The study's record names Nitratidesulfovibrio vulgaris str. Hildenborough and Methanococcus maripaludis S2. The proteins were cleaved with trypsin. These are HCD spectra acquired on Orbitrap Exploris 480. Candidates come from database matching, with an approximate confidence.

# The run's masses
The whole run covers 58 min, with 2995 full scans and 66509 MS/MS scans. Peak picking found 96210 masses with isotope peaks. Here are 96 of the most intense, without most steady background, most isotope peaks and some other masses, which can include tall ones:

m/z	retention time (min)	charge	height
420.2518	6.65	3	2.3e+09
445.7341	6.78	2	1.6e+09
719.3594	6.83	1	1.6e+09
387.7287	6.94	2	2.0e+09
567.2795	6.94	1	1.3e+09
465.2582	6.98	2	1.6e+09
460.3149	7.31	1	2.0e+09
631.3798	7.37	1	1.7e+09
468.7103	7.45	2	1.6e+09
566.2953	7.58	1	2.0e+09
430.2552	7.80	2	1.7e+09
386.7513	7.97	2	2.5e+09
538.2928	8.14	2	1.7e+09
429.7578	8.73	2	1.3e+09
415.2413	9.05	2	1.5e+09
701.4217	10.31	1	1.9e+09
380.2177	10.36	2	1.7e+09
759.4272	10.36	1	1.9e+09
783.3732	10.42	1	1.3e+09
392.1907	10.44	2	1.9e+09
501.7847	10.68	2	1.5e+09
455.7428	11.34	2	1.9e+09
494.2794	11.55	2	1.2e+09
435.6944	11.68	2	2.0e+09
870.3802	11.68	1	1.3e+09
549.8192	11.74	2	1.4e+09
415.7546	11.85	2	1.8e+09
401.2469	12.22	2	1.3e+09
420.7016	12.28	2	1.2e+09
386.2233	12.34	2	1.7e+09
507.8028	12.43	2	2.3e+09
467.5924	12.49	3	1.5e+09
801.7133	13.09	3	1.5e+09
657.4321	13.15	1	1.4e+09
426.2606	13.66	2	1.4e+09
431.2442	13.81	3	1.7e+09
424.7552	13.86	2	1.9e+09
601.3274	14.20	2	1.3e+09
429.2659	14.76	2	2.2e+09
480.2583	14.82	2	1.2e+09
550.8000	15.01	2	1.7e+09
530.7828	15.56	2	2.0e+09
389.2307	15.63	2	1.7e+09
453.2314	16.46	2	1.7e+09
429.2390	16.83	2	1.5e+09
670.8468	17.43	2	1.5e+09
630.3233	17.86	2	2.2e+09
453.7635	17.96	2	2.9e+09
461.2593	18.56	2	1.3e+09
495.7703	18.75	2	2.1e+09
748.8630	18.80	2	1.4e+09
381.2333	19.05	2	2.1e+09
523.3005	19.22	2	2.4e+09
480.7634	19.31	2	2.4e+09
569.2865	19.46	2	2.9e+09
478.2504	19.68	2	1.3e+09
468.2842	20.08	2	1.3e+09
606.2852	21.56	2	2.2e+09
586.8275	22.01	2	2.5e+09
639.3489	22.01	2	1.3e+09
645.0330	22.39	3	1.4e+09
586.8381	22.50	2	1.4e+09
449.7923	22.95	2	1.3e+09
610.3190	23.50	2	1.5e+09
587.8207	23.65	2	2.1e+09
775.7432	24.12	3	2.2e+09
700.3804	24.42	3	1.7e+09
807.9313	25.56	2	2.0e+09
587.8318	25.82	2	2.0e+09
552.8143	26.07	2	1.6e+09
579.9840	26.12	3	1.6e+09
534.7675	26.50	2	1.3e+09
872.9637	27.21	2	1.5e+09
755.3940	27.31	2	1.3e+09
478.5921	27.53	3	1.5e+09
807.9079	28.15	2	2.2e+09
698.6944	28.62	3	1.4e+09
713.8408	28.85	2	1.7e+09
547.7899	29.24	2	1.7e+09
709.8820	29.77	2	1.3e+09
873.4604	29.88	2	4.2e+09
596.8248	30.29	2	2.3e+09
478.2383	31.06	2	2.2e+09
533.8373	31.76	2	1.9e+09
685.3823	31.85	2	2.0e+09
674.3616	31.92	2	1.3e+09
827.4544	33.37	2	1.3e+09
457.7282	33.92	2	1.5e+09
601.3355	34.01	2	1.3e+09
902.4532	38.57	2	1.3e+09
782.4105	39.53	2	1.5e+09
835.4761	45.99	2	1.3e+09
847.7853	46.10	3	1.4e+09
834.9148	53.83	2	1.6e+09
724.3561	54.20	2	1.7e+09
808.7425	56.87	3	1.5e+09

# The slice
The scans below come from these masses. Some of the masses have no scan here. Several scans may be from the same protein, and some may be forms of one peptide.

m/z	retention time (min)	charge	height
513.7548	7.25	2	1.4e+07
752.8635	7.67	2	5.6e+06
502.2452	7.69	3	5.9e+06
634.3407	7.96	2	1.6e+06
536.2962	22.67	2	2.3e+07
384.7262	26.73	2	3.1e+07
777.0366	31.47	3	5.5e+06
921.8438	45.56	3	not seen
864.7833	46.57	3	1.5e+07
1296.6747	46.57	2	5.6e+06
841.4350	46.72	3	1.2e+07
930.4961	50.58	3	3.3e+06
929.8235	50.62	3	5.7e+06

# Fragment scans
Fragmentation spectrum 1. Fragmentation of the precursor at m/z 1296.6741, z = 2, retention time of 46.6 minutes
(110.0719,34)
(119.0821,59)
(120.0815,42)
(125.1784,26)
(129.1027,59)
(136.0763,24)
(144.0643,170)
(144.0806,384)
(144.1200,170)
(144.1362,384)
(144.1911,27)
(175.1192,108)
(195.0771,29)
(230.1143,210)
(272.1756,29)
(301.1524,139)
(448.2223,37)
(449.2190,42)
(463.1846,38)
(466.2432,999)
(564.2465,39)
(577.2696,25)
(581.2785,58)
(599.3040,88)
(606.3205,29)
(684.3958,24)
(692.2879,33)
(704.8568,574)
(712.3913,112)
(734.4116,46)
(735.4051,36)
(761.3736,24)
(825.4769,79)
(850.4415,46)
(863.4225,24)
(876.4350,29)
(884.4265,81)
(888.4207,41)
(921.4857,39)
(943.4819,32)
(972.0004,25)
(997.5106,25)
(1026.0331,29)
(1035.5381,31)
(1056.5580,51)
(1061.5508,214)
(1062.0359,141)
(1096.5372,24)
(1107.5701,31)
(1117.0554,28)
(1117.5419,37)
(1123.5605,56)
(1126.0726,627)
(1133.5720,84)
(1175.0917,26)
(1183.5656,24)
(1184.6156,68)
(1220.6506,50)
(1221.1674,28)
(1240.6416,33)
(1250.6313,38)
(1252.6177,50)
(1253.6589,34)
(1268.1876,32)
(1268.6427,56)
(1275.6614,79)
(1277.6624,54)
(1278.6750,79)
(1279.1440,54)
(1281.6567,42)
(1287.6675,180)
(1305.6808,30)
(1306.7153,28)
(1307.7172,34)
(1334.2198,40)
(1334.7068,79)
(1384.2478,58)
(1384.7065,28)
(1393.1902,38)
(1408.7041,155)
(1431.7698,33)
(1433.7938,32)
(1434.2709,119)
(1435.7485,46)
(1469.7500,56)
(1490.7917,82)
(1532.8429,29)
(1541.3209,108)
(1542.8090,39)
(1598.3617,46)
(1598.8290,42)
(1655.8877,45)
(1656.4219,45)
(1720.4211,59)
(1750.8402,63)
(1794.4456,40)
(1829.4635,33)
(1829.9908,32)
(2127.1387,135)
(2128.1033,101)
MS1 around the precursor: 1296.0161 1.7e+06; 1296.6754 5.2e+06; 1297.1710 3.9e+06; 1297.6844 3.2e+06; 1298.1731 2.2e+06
Best hit: IIDEAGLLPFDREAMAGLVDFGSR
ID confidence: very high
From: endopeptidase La (DVU_1893, Q72AU7, Nitratidesulfovibrio vulgaris)
Fragment matches: F immonium (120.0815), y1 (175.1192), y4-H2O (448.2223), y4-NH3 (449.2190), y4 (466.2432), y5-NH3 (564.2465), y5 (581.2785), b6 (599.3040), a7 (684.3958), y13++ (704.8568), b7 (712.3913), b8 (825.4769), y8 (850.4415), b16-NH3++ (863.4225), y16++ (884.4265), y9 (921.4857), y18++ (997.5106), y19++ (1026.0331), y20++ (1061.5508), y21-H2O++ (1117.0554), y21-NH3++ (1117.5419), y11 (1123.5605), y21++ (1126.0726), y22++ (1183.5656), b11 (1184.6156), y12 (1252.6177), p-H2O++ (1287.6675), y13 (1408.7041), b13 (1469.7500), y16-NH3 (1750.8402)

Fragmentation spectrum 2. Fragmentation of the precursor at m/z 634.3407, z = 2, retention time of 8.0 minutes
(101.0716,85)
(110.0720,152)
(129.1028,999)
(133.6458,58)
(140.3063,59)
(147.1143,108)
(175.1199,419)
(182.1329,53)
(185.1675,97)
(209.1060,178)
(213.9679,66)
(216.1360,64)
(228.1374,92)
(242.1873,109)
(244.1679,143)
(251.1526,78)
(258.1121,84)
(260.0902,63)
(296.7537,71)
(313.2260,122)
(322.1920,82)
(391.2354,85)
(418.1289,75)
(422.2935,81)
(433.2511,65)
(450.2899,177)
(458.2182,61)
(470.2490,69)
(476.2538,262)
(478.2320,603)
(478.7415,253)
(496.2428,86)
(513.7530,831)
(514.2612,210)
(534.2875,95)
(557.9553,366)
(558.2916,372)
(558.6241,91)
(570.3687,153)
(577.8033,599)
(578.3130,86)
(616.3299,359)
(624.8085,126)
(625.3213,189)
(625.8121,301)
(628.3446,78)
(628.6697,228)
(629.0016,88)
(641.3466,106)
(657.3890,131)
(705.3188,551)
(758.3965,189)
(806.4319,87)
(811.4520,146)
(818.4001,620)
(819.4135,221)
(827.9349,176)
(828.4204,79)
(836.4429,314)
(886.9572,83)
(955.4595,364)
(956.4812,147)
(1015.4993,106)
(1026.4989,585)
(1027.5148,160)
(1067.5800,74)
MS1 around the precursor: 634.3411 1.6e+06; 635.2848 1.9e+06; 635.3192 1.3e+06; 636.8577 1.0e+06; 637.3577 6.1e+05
Best hit: LKAHLNDATER
ID confidence: high
From: endopeptidase La (DVU_1893, Q72AU7, Nitratidesulfovibrio vulgaris)
Fragment matches: H immonium (110.0720), y1 (175.1199), internal-AH (209.1060), internal-LN (228.1374), b2 (242.1873), internal-HL (251.1526), b3 (313.2260), b4-NH3 (433.2511), b4 (450.2899), y4 (476.2538), y8++ (478.2320), y9++ (513.7530), y10++ (577.8033), y6 (705.3188), y7 (818.4001), y8 (955.4595), y9 (1026.4989)

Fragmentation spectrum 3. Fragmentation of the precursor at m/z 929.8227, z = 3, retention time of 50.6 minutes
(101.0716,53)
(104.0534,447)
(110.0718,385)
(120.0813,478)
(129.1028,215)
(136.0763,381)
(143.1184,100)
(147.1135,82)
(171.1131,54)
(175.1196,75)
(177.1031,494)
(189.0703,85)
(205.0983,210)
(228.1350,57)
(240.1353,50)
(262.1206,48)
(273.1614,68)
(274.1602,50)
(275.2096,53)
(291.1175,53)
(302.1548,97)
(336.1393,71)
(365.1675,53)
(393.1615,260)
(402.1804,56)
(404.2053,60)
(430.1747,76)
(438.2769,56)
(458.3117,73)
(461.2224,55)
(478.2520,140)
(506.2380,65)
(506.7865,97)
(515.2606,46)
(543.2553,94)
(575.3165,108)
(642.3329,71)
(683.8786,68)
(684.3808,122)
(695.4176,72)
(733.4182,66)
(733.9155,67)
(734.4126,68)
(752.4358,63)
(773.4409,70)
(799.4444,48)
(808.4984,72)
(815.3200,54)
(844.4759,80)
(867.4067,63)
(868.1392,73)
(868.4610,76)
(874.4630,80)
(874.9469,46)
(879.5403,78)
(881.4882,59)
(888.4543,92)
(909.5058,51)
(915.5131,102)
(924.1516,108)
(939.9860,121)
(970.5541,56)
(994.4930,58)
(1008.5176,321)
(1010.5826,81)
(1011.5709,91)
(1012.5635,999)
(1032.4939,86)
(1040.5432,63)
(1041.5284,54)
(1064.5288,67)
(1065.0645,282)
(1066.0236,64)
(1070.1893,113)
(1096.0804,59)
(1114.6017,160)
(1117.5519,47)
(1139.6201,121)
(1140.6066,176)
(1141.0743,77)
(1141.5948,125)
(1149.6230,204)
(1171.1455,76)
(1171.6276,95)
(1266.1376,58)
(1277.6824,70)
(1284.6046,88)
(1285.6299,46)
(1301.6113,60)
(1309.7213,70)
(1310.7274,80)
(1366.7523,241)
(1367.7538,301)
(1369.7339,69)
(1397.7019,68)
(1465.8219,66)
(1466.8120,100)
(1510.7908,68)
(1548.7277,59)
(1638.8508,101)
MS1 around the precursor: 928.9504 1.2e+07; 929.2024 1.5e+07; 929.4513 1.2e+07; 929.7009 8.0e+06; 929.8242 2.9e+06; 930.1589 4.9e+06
Best hit: ANGGFLVLHMEDILQHPAAWEGLLR
ID confidence: very high
From: endopeptidase La (DVU_1893, Q72AU7, Nitratidesulfovibrio vulgaris)
Fragment matches: Q immonium (101.0716), M immonium (104.0534), H immonium (110.0718), F immonium (120.0813), internal-GL-CO (143.1184), internal-GL (171.1131), y1 (175.1196), internal-PAA (240.1353), internal-GGF (262.1206), b5-NH3 (430.1747), y4 (458.3117), y9++ (506.7865), b6-NH3 (543.2553), y10++ (575.3165), b7-NH3 (642.3329), y13++ (752.4358), y6 (773.4409), y7 (844.4759), y15++ (874.4630), b16++ (888.4543), b9 (909.5058), y8 (915.5131), p-NH3+++ (924.1516), y16++ (939.9860), y17++ (1008.5176), y9 (1012.5635), b10 (1040.5432), y18++ (1065.0645), y19++ (1114.6017), y10 (1149.6230), y20++ (1171.1455), y11 (1277.6824), b12 (1284.6046), b13 (1397.7019), b14 (1510.7908), b15 (1638.8508)
Likely interfering peptide: GFMGILNGDYDHLAEGDFYMVGGIEMALEKYKK [z=4] - y1 (147.1135), b2 (205.0983), y2 (275.2096), b3 (336.1393), b4 (393.1615), y3 (438.2769), y5 (695.4176), y6 (808.4984), y7 (879.5403), y8 (1010.5826), y9 (1139.6201), y11 (1309.7213), y12 (1366.7523), y13 (1465.8219)

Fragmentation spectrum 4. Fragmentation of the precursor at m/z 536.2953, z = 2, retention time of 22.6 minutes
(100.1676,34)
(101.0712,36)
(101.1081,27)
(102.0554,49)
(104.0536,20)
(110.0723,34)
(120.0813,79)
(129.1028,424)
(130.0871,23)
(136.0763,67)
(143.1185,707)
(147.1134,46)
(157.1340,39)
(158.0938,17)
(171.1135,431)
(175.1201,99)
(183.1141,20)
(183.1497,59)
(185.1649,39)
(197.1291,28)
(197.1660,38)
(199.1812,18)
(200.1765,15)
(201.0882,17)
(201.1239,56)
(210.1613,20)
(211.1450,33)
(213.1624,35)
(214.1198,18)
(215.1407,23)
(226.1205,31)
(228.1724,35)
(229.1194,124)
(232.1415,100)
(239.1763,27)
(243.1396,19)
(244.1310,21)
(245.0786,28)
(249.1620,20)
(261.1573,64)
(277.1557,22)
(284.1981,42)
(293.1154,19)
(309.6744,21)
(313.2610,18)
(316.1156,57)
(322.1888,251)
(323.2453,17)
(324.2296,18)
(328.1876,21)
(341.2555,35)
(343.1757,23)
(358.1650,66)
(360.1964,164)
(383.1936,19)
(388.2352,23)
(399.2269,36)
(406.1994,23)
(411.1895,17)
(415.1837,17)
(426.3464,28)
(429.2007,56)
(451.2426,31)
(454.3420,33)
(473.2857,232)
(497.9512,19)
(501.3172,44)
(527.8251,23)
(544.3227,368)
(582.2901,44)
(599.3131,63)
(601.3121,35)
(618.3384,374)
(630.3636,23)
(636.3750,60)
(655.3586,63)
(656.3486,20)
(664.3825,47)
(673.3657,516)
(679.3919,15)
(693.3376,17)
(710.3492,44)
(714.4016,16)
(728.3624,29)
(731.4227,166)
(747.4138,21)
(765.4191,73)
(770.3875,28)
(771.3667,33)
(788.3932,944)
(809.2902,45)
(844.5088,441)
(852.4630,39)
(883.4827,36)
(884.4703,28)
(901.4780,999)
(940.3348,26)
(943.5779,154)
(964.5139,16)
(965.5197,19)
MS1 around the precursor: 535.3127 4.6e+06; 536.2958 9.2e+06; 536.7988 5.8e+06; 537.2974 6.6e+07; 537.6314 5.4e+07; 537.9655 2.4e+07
Best hit: AVLDEALQGR
ID confidence: very high
From: endopeptidase La (DVU_1893, Q72AU7, Nitratidesulfovibrio vulgaris)
Fragment matches: Q immonium (101.0712), E immonium (102.0554), a2 (143.1185), y1-NH3 (158.0938), b2 (171.1135), y1 (175.1201), internal-VL-CO (185.1649), internal-EA (201.0882), internal-LD-CO (201.1239), internal-VL (213.1624), internal-LD (229.1194), y2 (232.1415), internal-DE (245.0786), b3 (284.1981), internal-DEA (316.1156), internal-VLD (328.1876), y3-NH3 (343.1757), internal-LDE (358.1650), y3 (360.1964), b4 (399.2269), internal-LDEA (429.2007), y8++ (451.2426), y4 (473.2857), y5 (544.3227), y6-H2O (655.3586), y6 (673.3657), y7-H2O (770.3875), y7-NH3 (771.3667), y7 (788.3932), y8 (901.4780)
Likely interfering peptide: KVILPQAFR [z=2] - b2 (228.1724), y2 (322.1888), b3 (341.2555), b4 (454.3420), y5 (618.3384), y6 (731.4227), y7 (844.5088), y8 (943.5779)

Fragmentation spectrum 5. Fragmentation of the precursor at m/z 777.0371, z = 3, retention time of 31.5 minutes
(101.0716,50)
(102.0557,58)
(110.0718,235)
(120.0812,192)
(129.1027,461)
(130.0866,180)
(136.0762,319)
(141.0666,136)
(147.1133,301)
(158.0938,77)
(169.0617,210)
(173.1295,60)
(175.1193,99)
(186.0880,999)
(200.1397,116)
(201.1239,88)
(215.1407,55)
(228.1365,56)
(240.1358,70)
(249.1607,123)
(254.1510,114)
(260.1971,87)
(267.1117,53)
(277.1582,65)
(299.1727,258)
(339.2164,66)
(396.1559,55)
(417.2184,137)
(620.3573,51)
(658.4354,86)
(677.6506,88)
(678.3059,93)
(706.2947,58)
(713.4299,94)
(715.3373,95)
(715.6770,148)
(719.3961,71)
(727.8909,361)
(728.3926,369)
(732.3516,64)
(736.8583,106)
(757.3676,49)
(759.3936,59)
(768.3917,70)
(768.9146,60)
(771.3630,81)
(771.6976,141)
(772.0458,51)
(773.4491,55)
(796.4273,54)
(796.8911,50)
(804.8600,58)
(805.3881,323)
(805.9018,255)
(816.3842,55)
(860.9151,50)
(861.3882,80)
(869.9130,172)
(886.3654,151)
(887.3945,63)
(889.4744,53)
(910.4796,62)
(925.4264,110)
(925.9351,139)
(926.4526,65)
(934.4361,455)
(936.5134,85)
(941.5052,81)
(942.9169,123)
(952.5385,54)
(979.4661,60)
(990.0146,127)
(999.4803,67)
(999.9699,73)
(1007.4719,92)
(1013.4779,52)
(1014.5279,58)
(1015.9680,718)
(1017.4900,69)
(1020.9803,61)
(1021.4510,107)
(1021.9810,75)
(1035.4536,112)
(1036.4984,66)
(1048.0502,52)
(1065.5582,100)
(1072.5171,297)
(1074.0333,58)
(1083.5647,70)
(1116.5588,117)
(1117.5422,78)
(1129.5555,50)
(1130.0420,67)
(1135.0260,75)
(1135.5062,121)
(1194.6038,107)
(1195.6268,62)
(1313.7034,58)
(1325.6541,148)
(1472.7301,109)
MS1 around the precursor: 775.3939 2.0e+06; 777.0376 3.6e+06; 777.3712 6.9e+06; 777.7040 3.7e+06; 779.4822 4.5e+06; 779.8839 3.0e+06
Best hit: ANLYEEHFMEEYDRELIK
ID confidence: very high
From: endopeptidase La (DVU_1893, Q72AU7, Nitratidesulfovibrio vulgaris)
Fragment matches: E immonium (102.0557), H immonium (110.0718), F immonium (120.0812), y1-H2O (129.1027), y1-NH3 (130.0866), Y immonium (136.0762), y1 (147.1133), a2 (158.0938), b2-NH3 (169.0617), b2 (186.0880), internal-NL-CO (200.1397), internal-NL (228.1365), internal-LY-CO (249.1607), y2 (260.1971), internal-EH (267.1117), internal-LY (277.1582), b3 (299.1727), internal-EEH (396.1559), y5 (658.4354), y15+++ (677.6506), y16+++ (715.3373), y16+++ iso1 (715.6770), y11++ (736.8583), p-NH3+++ (771.3630), p-NH3+++ iso1 (771.6976), y6 (773.4491), y12++ (805.3881), y13-H2O++ (860.9151), y13-NH3++ (861.3882), y13++ (869.9130), y14-H2O++ (925.4264), y14-NH3++ (925.9351), y14++ (934.4361), y7 (936.5134), y15++ (1015.9680), b16++ (1035.4536), y8 (1065.5582), y16++ (1072.5171), b9 (1135.5062), y9 (1194.6038), y10 (1325.6541), y11 (1472.7301)

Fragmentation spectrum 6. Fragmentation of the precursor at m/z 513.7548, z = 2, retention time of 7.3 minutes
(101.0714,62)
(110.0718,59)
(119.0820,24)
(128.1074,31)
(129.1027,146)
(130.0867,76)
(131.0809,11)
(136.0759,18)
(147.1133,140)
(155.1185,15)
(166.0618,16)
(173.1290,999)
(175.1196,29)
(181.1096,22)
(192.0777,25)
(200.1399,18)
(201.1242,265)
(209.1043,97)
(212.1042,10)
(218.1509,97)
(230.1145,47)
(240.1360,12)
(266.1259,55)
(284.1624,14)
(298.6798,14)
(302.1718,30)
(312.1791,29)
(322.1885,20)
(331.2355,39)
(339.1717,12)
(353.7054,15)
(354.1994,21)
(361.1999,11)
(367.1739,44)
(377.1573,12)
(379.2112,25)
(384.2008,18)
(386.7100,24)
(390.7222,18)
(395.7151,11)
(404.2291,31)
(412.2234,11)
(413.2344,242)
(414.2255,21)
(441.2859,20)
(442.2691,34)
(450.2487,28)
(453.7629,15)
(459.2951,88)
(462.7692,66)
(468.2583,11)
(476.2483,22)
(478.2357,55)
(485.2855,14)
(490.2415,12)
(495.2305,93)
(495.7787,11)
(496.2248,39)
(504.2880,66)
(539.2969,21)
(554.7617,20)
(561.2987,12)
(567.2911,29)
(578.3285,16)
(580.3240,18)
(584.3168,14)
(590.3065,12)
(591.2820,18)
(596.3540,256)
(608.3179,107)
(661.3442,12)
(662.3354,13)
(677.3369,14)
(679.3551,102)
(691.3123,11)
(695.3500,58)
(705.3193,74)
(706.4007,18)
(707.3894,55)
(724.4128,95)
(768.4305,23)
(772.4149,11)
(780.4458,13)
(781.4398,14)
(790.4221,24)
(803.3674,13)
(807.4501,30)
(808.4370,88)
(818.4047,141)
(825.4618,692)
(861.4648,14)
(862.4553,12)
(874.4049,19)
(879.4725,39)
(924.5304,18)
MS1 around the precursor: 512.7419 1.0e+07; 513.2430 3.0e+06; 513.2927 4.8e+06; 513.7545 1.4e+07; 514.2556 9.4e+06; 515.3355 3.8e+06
Against scan 2, the neutral mass is about 241.17 Da lighter. The peaks in common include that scan's y1, y4, y6, y7 and y8++.
Best hit: AHLNDATER
ID confidence: high
From: endopeptidase La (DVU_1893, Q72AU7, Nitratidesulfovibrio vulgaris)
Fragment matches: H immonium (110.0718), y1 (175.1196), a2 (181.1096), b2 (209.1043), y4-NH3++ (230.1145), b3 (322.1885), y4 (476.2483), y8++ (478.2357), y5 (591.2820), y6 (705.3193), y7 (818.4047)
Likely interfering peptide: TVTQHQLAK [z=2] - y1 (147.1133), b2 (201.1242), y2 (218.1509), b3 (302.1718), y3 (331.2355), y4 (459.2951), b5 (567.2911), y5 (596.3540), b6 (695.3500), y6 (724.4128), b7 (808.4370), y7 (825.4618), b8 (879.4725), y8 (924.5304)

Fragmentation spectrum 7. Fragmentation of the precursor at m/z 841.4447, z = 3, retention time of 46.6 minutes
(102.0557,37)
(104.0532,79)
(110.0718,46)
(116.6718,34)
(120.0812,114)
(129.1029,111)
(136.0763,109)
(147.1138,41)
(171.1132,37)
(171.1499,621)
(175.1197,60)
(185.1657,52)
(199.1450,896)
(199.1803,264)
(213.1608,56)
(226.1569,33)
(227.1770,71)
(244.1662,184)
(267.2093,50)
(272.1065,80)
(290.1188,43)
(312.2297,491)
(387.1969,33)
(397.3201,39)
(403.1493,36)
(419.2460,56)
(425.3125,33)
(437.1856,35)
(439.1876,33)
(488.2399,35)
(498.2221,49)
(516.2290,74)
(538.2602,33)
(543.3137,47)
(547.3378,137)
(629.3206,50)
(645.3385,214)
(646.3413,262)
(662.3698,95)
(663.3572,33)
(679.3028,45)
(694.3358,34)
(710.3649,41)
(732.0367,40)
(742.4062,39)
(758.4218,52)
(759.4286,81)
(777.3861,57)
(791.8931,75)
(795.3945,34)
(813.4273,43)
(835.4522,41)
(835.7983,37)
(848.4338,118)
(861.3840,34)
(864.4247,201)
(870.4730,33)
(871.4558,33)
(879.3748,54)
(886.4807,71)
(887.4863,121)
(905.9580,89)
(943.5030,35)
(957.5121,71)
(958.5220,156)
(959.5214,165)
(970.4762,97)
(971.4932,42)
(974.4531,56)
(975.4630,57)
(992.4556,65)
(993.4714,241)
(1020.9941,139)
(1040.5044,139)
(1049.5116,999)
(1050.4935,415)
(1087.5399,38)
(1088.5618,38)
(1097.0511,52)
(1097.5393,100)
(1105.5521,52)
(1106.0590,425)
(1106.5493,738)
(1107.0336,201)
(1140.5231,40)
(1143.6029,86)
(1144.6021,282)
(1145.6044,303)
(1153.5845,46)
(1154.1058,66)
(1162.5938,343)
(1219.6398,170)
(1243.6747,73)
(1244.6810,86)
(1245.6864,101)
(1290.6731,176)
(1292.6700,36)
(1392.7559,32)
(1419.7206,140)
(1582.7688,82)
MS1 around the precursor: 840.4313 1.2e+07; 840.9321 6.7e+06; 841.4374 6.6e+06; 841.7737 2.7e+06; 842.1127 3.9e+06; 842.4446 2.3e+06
Best hit: VVLIGTEDLYEALLESDDRFPK
ID confidence: very high
From: endopeptidase La (DVU_1893, Q72AU7, Nitratidesulfovibrio vulgaris)
Fragment matches: E immonium (102.0557), F immonium (120.0812), y1-H2O (129.1029), Y immonium (136.0763), y1 (147.1138), internal-IG (171.1132), a2 (171.1499), internal-VL-CO (185.1657), b2 (199.1450), internal-LI-CO (199.1803), internal-VL (213.1608), y2-H2O (226.1569), internal-LI (227.1770), y2 (244.1662), b3 (312.2297), a4 (397.3201), internal-GTED (403.1493), b4 (425.3125), y8-H2O++ (488.2399), y4 (547.3378), y5-NH3 (645.3385), y5 (662.3698), y12++ (710.3649), y6 (777.3861), y13++ (791.8931), y14++ (848.4338), y7 (864.4247), y15++ (905.9580), y16++ (970.4762), y8-H2O (975.4630), y8 (993.4714), y17++ (1020.9941), y18-H2O++ (1040.5044), y18++ (1049.5116), y19-H2O++ (1097.0511), y19-NH3++ (1097.5393), y19++ (1106.0590), y9 (1106.5493), y20-H2O++ (1153.5845), y20++ (1162.5938), y10 (1219.6398), y11 (1290.6731), y12 (1419.7206), y13 (1582.7688)
Likely interfering peptide: GTMFVWAQIPEPFR [z=2] - y1 (175.1197), b3 (290.1188), b4 (437.1856), y6 (758.4218), y7 (886.4807), y9 (1143.6029)

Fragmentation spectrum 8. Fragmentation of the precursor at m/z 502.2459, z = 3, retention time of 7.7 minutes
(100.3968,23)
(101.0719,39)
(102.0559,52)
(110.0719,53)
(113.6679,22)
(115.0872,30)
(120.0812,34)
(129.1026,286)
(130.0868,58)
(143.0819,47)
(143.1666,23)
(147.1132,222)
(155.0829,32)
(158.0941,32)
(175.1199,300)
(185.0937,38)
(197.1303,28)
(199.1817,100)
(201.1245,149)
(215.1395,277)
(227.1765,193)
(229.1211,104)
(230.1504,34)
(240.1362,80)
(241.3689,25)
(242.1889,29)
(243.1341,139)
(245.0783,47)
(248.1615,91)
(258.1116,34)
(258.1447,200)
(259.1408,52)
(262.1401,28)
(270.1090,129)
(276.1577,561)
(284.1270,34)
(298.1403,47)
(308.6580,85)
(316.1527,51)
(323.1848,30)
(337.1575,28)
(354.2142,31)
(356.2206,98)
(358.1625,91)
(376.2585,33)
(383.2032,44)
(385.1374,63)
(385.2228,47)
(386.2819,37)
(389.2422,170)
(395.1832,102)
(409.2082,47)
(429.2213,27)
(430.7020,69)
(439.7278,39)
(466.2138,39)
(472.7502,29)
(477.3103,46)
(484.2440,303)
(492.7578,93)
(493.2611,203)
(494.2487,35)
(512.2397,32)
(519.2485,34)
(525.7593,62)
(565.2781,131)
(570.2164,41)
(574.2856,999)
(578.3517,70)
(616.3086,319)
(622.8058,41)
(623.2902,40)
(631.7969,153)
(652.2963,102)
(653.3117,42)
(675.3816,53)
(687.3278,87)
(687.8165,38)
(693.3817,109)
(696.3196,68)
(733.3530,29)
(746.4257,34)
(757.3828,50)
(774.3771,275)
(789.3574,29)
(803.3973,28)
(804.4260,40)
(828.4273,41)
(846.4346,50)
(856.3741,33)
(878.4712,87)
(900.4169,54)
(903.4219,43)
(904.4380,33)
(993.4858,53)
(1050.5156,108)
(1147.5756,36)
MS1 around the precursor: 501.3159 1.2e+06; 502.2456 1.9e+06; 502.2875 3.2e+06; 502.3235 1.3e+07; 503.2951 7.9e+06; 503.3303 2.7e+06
Best hit: IEDPGDGQDTTKTK
ID confidence: very high
From: endopeptidase La (DVU_1893, Q72AU7, Nitratidesulfovibrio vulgaris)
Fragment matches: Q immonium (101.0719), E immonium (102.0559), y1-H2O (129.1026), y1-NH3 (130.0868), y1 (147.1132), a2 (215.1395), y2-H2O (230.1504), b2 (243.1341), y2 (248.1615), internal-DPG (270.1090), b3 (358.1625), y3 (376.2585), internal-DPGD (385.1374), y8++ (439.7278), y4 (477.3103), a5 (484.2440), b5 (512.2397), y10++ (525.7593), y11-H2O++ (565.2781), internal-PGDGQD (570.2164), y11++ (574.2856), y5 (578.3517), y12-NH3++ (623.2902), y12++ (631.7969), y13-NH3++ (687.8165), y6 (693.3817), y13++ (696.3196), y8 (878.4712), y9 (993.4858), y10 (1050.5156), y11 (1147.5756)
Likely interfering peptide: RLDETAAAR [z=2] - y1 (175.1199), b3 (385.2228), y7 (733.3530), b7 (757.3828), b8 (828.4273), y8 (846.4346)

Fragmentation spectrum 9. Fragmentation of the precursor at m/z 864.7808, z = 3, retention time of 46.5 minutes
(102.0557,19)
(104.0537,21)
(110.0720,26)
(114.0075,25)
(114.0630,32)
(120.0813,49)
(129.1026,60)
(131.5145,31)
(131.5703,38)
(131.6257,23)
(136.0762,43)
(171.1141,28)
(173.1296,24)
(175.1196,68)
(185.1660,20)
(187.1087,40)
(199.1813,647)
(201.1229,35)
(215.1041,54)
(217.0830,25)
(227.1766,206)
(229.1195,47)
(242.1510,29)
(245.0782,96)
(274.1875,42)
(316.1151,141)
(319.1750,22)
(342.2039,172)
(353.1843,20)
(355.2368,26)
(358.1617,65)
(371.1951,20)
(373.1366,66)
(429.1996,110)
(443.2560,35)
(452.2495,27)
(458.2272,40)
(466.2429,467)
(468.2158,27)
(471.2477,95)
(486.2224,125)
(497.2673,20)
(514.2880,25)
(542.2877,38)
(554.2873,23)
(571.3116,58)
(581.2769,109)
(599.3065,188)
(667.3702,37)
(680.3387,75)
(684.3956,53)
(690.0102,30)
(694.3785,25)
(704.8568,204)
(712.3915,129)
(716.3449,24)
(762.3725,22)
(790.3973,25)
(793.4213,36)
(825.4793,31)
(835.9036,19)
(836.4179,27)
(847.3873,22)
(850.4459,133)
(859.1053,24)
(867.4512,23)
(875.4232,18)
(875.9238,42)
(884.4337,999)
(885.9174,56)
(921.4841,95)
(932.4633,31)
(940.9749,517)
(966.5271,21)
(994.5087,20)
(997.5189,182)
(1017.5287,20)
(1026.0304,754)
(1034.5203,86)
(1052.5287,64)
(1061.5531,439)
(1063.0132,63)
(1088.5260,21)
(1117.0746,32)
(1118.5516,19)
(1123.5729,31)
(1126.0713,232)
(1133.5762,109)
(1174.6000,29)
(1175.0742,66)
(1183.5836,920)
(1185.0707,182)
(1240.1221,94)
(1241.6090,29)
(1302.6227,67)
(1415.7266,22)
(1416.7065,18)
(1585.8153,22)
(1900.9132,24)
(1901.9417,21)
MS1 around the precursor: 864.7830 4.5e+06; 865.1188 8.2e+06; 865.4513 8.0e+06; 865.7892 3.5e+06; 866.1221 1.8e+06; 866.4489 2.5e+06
The same neutral mass as scan 1, at another charge and at about the same time. Shared peaks include that scan's y11, y13++, y16++, y18++, y19++, y20++, y21++ and y22++.
Best hit: IIDEAGLLPFDREAMAGLVDFGSR
ID confidence: very high
From: endopeptidase La (DVU_1893, Q72AU7, Nitratidesulfovibrio vulgaris)
Fragment matches: E immonium (102.0557), M immonium (104.0537), F immonium (120.0813), internal-GL (171.1141), y1 (175.1196), internal-VD-CO (187.1087), a2 (199.1813), internal-ID-CO (201.1229), internal-VD (215.1041), internal-DE-CO (217.0830), b2 (227.1766), internal-ID (229.1195), internal-AGL (242.1510), internal-DE (245.0782), internal-DEA (316.1151), y3 (319.1750), b3 (342.2039), internal-AGLL (355.2368), internal-IDE (358.1617), internal-EAGL (371.1951), internal-DEAG (373.1366), internal-IDEA (429.1996), a4 (443.2560), y4 (466.2429), b4 (471.2477), a5 (514.2880), b5 (542.2877), a6 (571.3116), y5 (581.2769), b6 (599.3065), y6 (680.3387), a7 (684.3956), b7-H2O (694.3785), y13++ (704.8568), b7 (712.3915), internal-PFDREA (716.3449), y14++ (762.3725), y7 (793.4213), b8 (825.4793), y15++ (835.9036), y8 (850.4459), p-NH3+++ (859.1053), y16-H2O++ (875.4232), y16-NH3++ (875.9238), y16++ (884.4337), y9 (921.4841), y17-NH3++ (932.4633), y17++ (940.9749), y18++ (997.5189), y19++ (1026.0304), y10-H2O (1034.5203), y10 (1052.5287), y20++ (1061.5531), y21-H2O++ (1117.0746), y11 (1123.5729), y21++ (1126.0713), y22-NH3++ (1175.0742), y22++ (1183.5836), y23++ (1240.1221)

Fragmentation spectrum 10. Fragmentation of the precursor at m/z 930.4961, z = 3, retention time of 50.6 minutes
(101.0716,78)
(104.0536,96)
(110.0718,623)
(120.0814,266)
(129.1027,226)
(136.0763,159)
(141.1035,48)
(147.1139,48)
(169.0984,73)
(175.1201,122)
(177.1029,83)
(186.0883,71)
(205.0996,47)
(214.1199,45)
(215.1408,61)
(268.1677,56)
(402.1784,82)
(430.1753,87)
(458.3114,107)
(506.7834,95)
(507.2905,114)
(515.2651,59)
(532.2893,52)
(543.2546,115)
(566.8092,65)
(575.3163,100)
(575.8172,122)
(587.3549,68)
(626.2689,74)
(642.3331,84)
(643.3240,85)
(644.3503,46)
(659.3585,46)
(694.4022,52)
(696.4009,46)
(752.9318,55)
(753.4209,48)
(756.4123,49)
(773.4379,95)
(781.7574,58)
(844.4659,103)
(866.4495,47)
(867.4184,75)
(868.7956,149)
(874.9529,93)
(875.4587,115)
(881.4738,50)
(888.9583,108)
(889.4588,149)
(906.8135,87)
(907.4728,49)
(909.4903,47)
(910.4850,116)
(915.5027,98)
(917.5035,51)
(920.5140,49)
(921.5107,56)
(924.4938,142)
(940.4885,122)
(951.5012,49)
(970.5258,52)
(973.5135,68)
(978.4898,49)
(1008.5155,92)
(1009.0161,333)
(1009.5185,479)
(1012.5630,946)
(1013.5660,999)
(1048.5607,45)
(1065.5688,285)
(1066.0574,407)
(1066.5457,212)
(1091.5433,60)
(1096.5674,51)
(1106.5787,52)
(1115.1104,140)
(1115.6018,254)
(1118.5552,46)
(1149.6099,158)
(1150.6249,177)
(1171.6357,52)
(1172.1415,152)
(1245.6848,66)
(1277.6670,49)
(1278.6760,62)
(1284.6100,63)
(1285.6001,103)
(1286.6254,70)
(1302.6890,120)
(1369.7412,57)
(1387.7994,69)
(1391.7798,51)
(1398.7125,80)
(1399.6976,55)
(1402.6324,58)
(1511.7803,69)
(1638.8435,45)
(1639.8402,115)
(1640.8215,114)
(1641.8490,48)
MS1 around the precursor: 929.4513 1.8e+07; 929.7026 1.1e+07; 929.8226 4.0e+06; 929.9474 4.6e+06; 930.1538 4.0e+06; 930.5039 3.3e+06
Best hit: ANGGFLVLHMEDILQ(+0.98)HPAAWEGLLR via the M+1 peak
ID confidence: moderate
Lower-ranked matches: ANGGFLVLHMEDILQHPAAWEGLLR via the M+2 peak - very low
The extra dalton could be deamidation or an isotope peak.
From: endopeptidase La (DVU_1893, Q72AU7, Nitratidesulfovibrio vulgaris)
Fragment matches, taking the likeliest candidate: M immonium (104.0536), H immonium (110.0718), F immonium (120.0814), y1 (175.1201), b2 (186.0883), b5-NH3 (430.1753), y4 (458.3114), y9++ (506.7834), b6-NH3 (543.2546), y10-NH3++ (566.8092), y10++ (575.3163), y10++ iso1 (575.8172), y5 (587.3549), b7-NH3 (642.3331), b7 (659.3585), y13++ (752.9318), y6-NH3 (756.4123), y6 (773.4379), y7 (844.4659), y15-NH3++ (866.4495), y15++ (874.9529), y15++ iso1 (875.4587), b16++ (888.9583), b16++ iso1 (889.4588), b9 (909.4903), y8 (915.5027), p-NH3+++ (924.4938), y16++ (940.4885), b19++ (1008.5155), y17++ (1009.0161), y17++ iso1 (1009.5185), y9 (1012.5630), y9 iso1 (1013.5660), y18++ (1065.5688), y19-NH3++ (1106.5787), y10 (1149.6099), y20++ (1171.6357), y20++ iso1 (1172.1415), y11 (1278.6760), b12 (1284.6100), y12 (1391.7798), b15 (1639.8402)

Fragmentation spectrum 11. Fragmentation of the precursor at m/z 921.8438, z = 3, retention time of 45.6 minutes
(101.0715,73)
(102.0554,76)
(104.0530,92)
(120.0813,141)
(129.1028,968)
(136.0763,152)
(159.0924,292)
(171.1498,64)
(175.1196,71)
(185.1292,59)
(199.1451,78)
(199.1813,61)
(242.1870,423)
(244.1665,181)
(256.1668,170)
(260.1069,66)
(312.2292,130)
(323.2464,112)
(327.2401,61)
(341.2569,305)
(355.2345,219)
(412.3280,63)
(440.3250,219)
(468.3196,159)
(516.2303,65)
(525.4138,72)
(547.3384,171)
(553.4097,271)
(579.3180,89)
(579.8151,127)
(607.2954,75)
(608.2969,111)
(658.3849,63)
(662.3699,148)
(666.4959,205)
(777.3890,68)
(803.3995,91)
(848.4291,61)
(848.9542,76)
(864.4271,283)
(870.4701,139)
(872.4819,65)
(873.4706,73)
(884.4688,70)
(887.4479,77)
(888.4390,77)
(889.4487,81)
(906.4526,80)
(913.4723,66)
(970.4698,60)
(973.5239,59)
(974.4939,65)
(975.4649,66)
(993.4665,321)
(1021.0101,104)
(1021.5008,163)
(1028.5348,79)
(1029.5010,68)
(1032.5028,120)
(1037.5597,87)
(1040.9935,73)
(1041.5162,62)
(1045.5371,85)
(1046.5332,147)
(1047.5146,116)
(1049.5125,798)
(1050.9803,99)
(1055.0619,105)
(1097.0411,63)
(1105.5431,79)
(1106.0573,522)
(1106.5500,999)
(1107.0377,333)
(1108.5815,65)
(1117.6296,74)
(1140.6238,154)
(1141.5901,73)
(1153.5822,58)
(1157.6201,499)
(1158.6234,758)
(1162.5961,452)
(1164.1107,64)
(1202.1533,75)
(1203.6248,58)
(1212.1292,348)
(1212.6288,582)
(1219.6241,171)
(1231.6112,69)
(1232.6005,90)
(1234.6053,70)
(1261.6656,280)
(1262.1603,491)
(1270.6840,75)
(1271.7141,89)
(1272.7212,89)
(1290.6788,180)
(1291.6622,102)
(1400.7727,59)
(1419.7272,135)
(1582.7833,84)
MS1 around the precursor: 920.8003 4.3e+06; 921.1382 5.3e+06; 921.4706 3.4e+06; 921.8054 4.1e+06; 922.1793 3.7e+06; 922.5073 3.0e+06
Relative to scan 7, this peptide measures about 241.20 Da heavier. Shared peaks include that scan's y12, y13, y14++, y16++, y17++, y18++, y19++ and y20++. Shifted by that mass: scan 7's b4 to 666.4959 (b6 here).
Best hit: LKVVLIGTEDLYEALLESDDRFPK
ID confidence: high
From: endopeptidase La (DVU_1893, Q72AU7, Nitratidesulfovibrio vulgaris)
Fragment matches: E immonium (102.0554), F immonium (120.0813), y1-H2O (129.1028), Y immonium (136.0763), internal-VV-CO (171.1498), internal-AL (185.1292), internal-VV (199.1451), b2 (242.1870), y2 (244.1665), internal-VVL (312.2292), b3-H2O (323.2464), internal-KVV (327.2401), b3 (341.2569), a4 (412.3280), b4 (440.3250), a5 (525.4138), y4 (547.3384), b5 (553.4097), y5 (662.3699), b6 (666.4959), y6 (777.3890), y14++ (848.4291), y7 (864.4271), y16++ (970.4698), y8-H2O (975.4649), y8 (993.4665), y17++ (1021.0101), y18-NH3++ (1040.9935), y18++ (1049.5125), y19-H2O++ (1097.0411), y19++ (1106.0573), y9 (1106.5500), y20-H2O++ (1153.5822), y20++ (1162.5961), y21-NH3++ (1203.6248), y21++ (1212.1292), y21++ iso1 (1212.6288), y10 (1219.6241), y22++ (1261.6656), y22++ iso1 (1262.1603), y11 (1290.6788), y12 (1419.7272), y13 (1582.7833)

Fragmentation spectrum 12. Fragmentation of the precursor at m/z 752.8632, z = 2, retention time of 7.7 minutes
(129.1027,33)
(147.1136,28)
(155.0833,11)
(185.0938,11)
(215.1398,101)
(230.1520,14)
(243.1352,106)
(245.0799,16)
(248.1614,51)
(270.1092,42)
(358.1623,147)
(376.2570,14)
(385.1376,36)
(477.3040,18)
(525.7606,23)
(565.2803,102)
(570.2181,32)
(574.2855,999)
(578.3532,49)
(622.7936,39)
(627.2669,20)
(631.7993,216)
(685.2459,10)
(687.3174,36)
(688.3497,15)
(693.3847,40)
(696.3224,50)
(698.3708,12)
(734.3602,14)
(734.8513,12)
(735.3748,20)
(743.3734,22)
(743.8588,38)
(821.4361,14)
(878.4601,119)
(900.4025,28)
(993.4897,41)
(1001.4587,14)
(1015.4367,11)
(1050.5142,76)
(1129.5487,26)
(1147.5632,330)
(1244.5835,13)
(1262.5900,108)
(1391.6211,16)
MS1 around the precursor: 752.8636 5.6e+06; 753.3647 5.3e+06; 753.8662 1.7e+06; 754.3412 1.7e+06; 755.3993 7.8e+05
The same neutral mass as scan 8, in a different charge state and at about the same time. The peaks in common include scan 8's y8, y9, y10, y10++, y11, y11++, y12++ and y13++.
Best hit: IEDPGDGQDTTKTK
ID confidence: very high
From: endopeptidase La (DVU_1893, Q72AU7, Nitratidesulfovibrio vulgaris)
Fragment matches: y1-H2O (129.1027), y1 (147.1136), internal-PG (155.0833), a2 (215.1398), y2-H2O (230.1520), b2 (243.1352), internal-ED (245.0799), y2 (248.1614), internal-DPG (270.1092), b3 (358.1623), y3 (376.2570), internal-DPGD (385.1376), y4 (477.3040), y10++ (525.7606), y11-H2O++ (565.2803), internal-PGDGQD (570.2181), y11++ (574.2855), y5 (578.3532), y12-H2O++ (622.7936), b6 (627.2669), y12++ (631.7993), y13-H2O++ (687.3174), y6 (693.3847), y13++ (696.3224), p-H2O++ (743.8588), y7 (821.4361), y8 (878.4601), y9 (993.4897), y10 (1050.5142), y11-H2O (1129.5487), y11 (1147.5632), y12-H2O (1244.5835), y12 (1262.5900)

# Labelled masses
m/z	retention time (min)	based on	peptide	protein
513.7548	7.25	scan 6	AHLNDATER	endopeptidase La (Q72AU7)
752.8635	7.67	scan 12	IEDPGDGQDTTKTK	endopeptidase La (Q72AU7)
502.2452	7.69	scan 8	IEDPGDGQDTTKTK	endopeptidase La (Q72AU7)
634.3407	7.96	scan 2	LKAHLNDATER	endopeptidase La (Q72AU7)
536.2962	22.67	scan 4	AVLDEALQGR	endopeptidase La (Q72AU7)
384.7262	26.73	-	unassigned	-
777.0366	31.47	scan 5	ANLYEEHFMEEYDRELIK	endopeptidase La (Q72AU7)
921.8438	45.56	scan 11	LKVVLIGTEDLYEALLESDDRFPK	endopeptidase La (Q72AU7)
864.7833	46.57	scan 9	IIDEAGLLPFDREAMAGLVDFGSR	endopeptidase La (Q72AU7)
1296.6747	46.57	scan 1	IIDEAGLLPFDREAMAGLVDFGSR	endopeptidase La (Q72AU7)
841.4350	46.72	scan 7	VVLIGTEDLYEALLESDDRFPK	endopeptidase La (Q72AU7)
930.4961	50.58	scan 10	ANGGFLVLHMEDILQ(+0.98)HPAAWEGLLR via the M+1 peak (uncertain)	endopeptidase La (Q72AU7)
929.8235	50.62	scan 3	ANGGFLVLHMEDILQHPAAWEGLLR	endopeptidase La (Q72AU7)

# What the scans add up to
- Scans 1, 2, 3, 4, 5, 6, 7, 8, 9, 10, 11 and 12: 9 peptides of endopeptidase La (DVU_1893, Q72AU7, Nitratidesulfovibrio vulgaris). These scans cover residues 368-392, 401-414, 425-448, 452-462, 477-500, 537-546 and 550-567 of its 806 residues.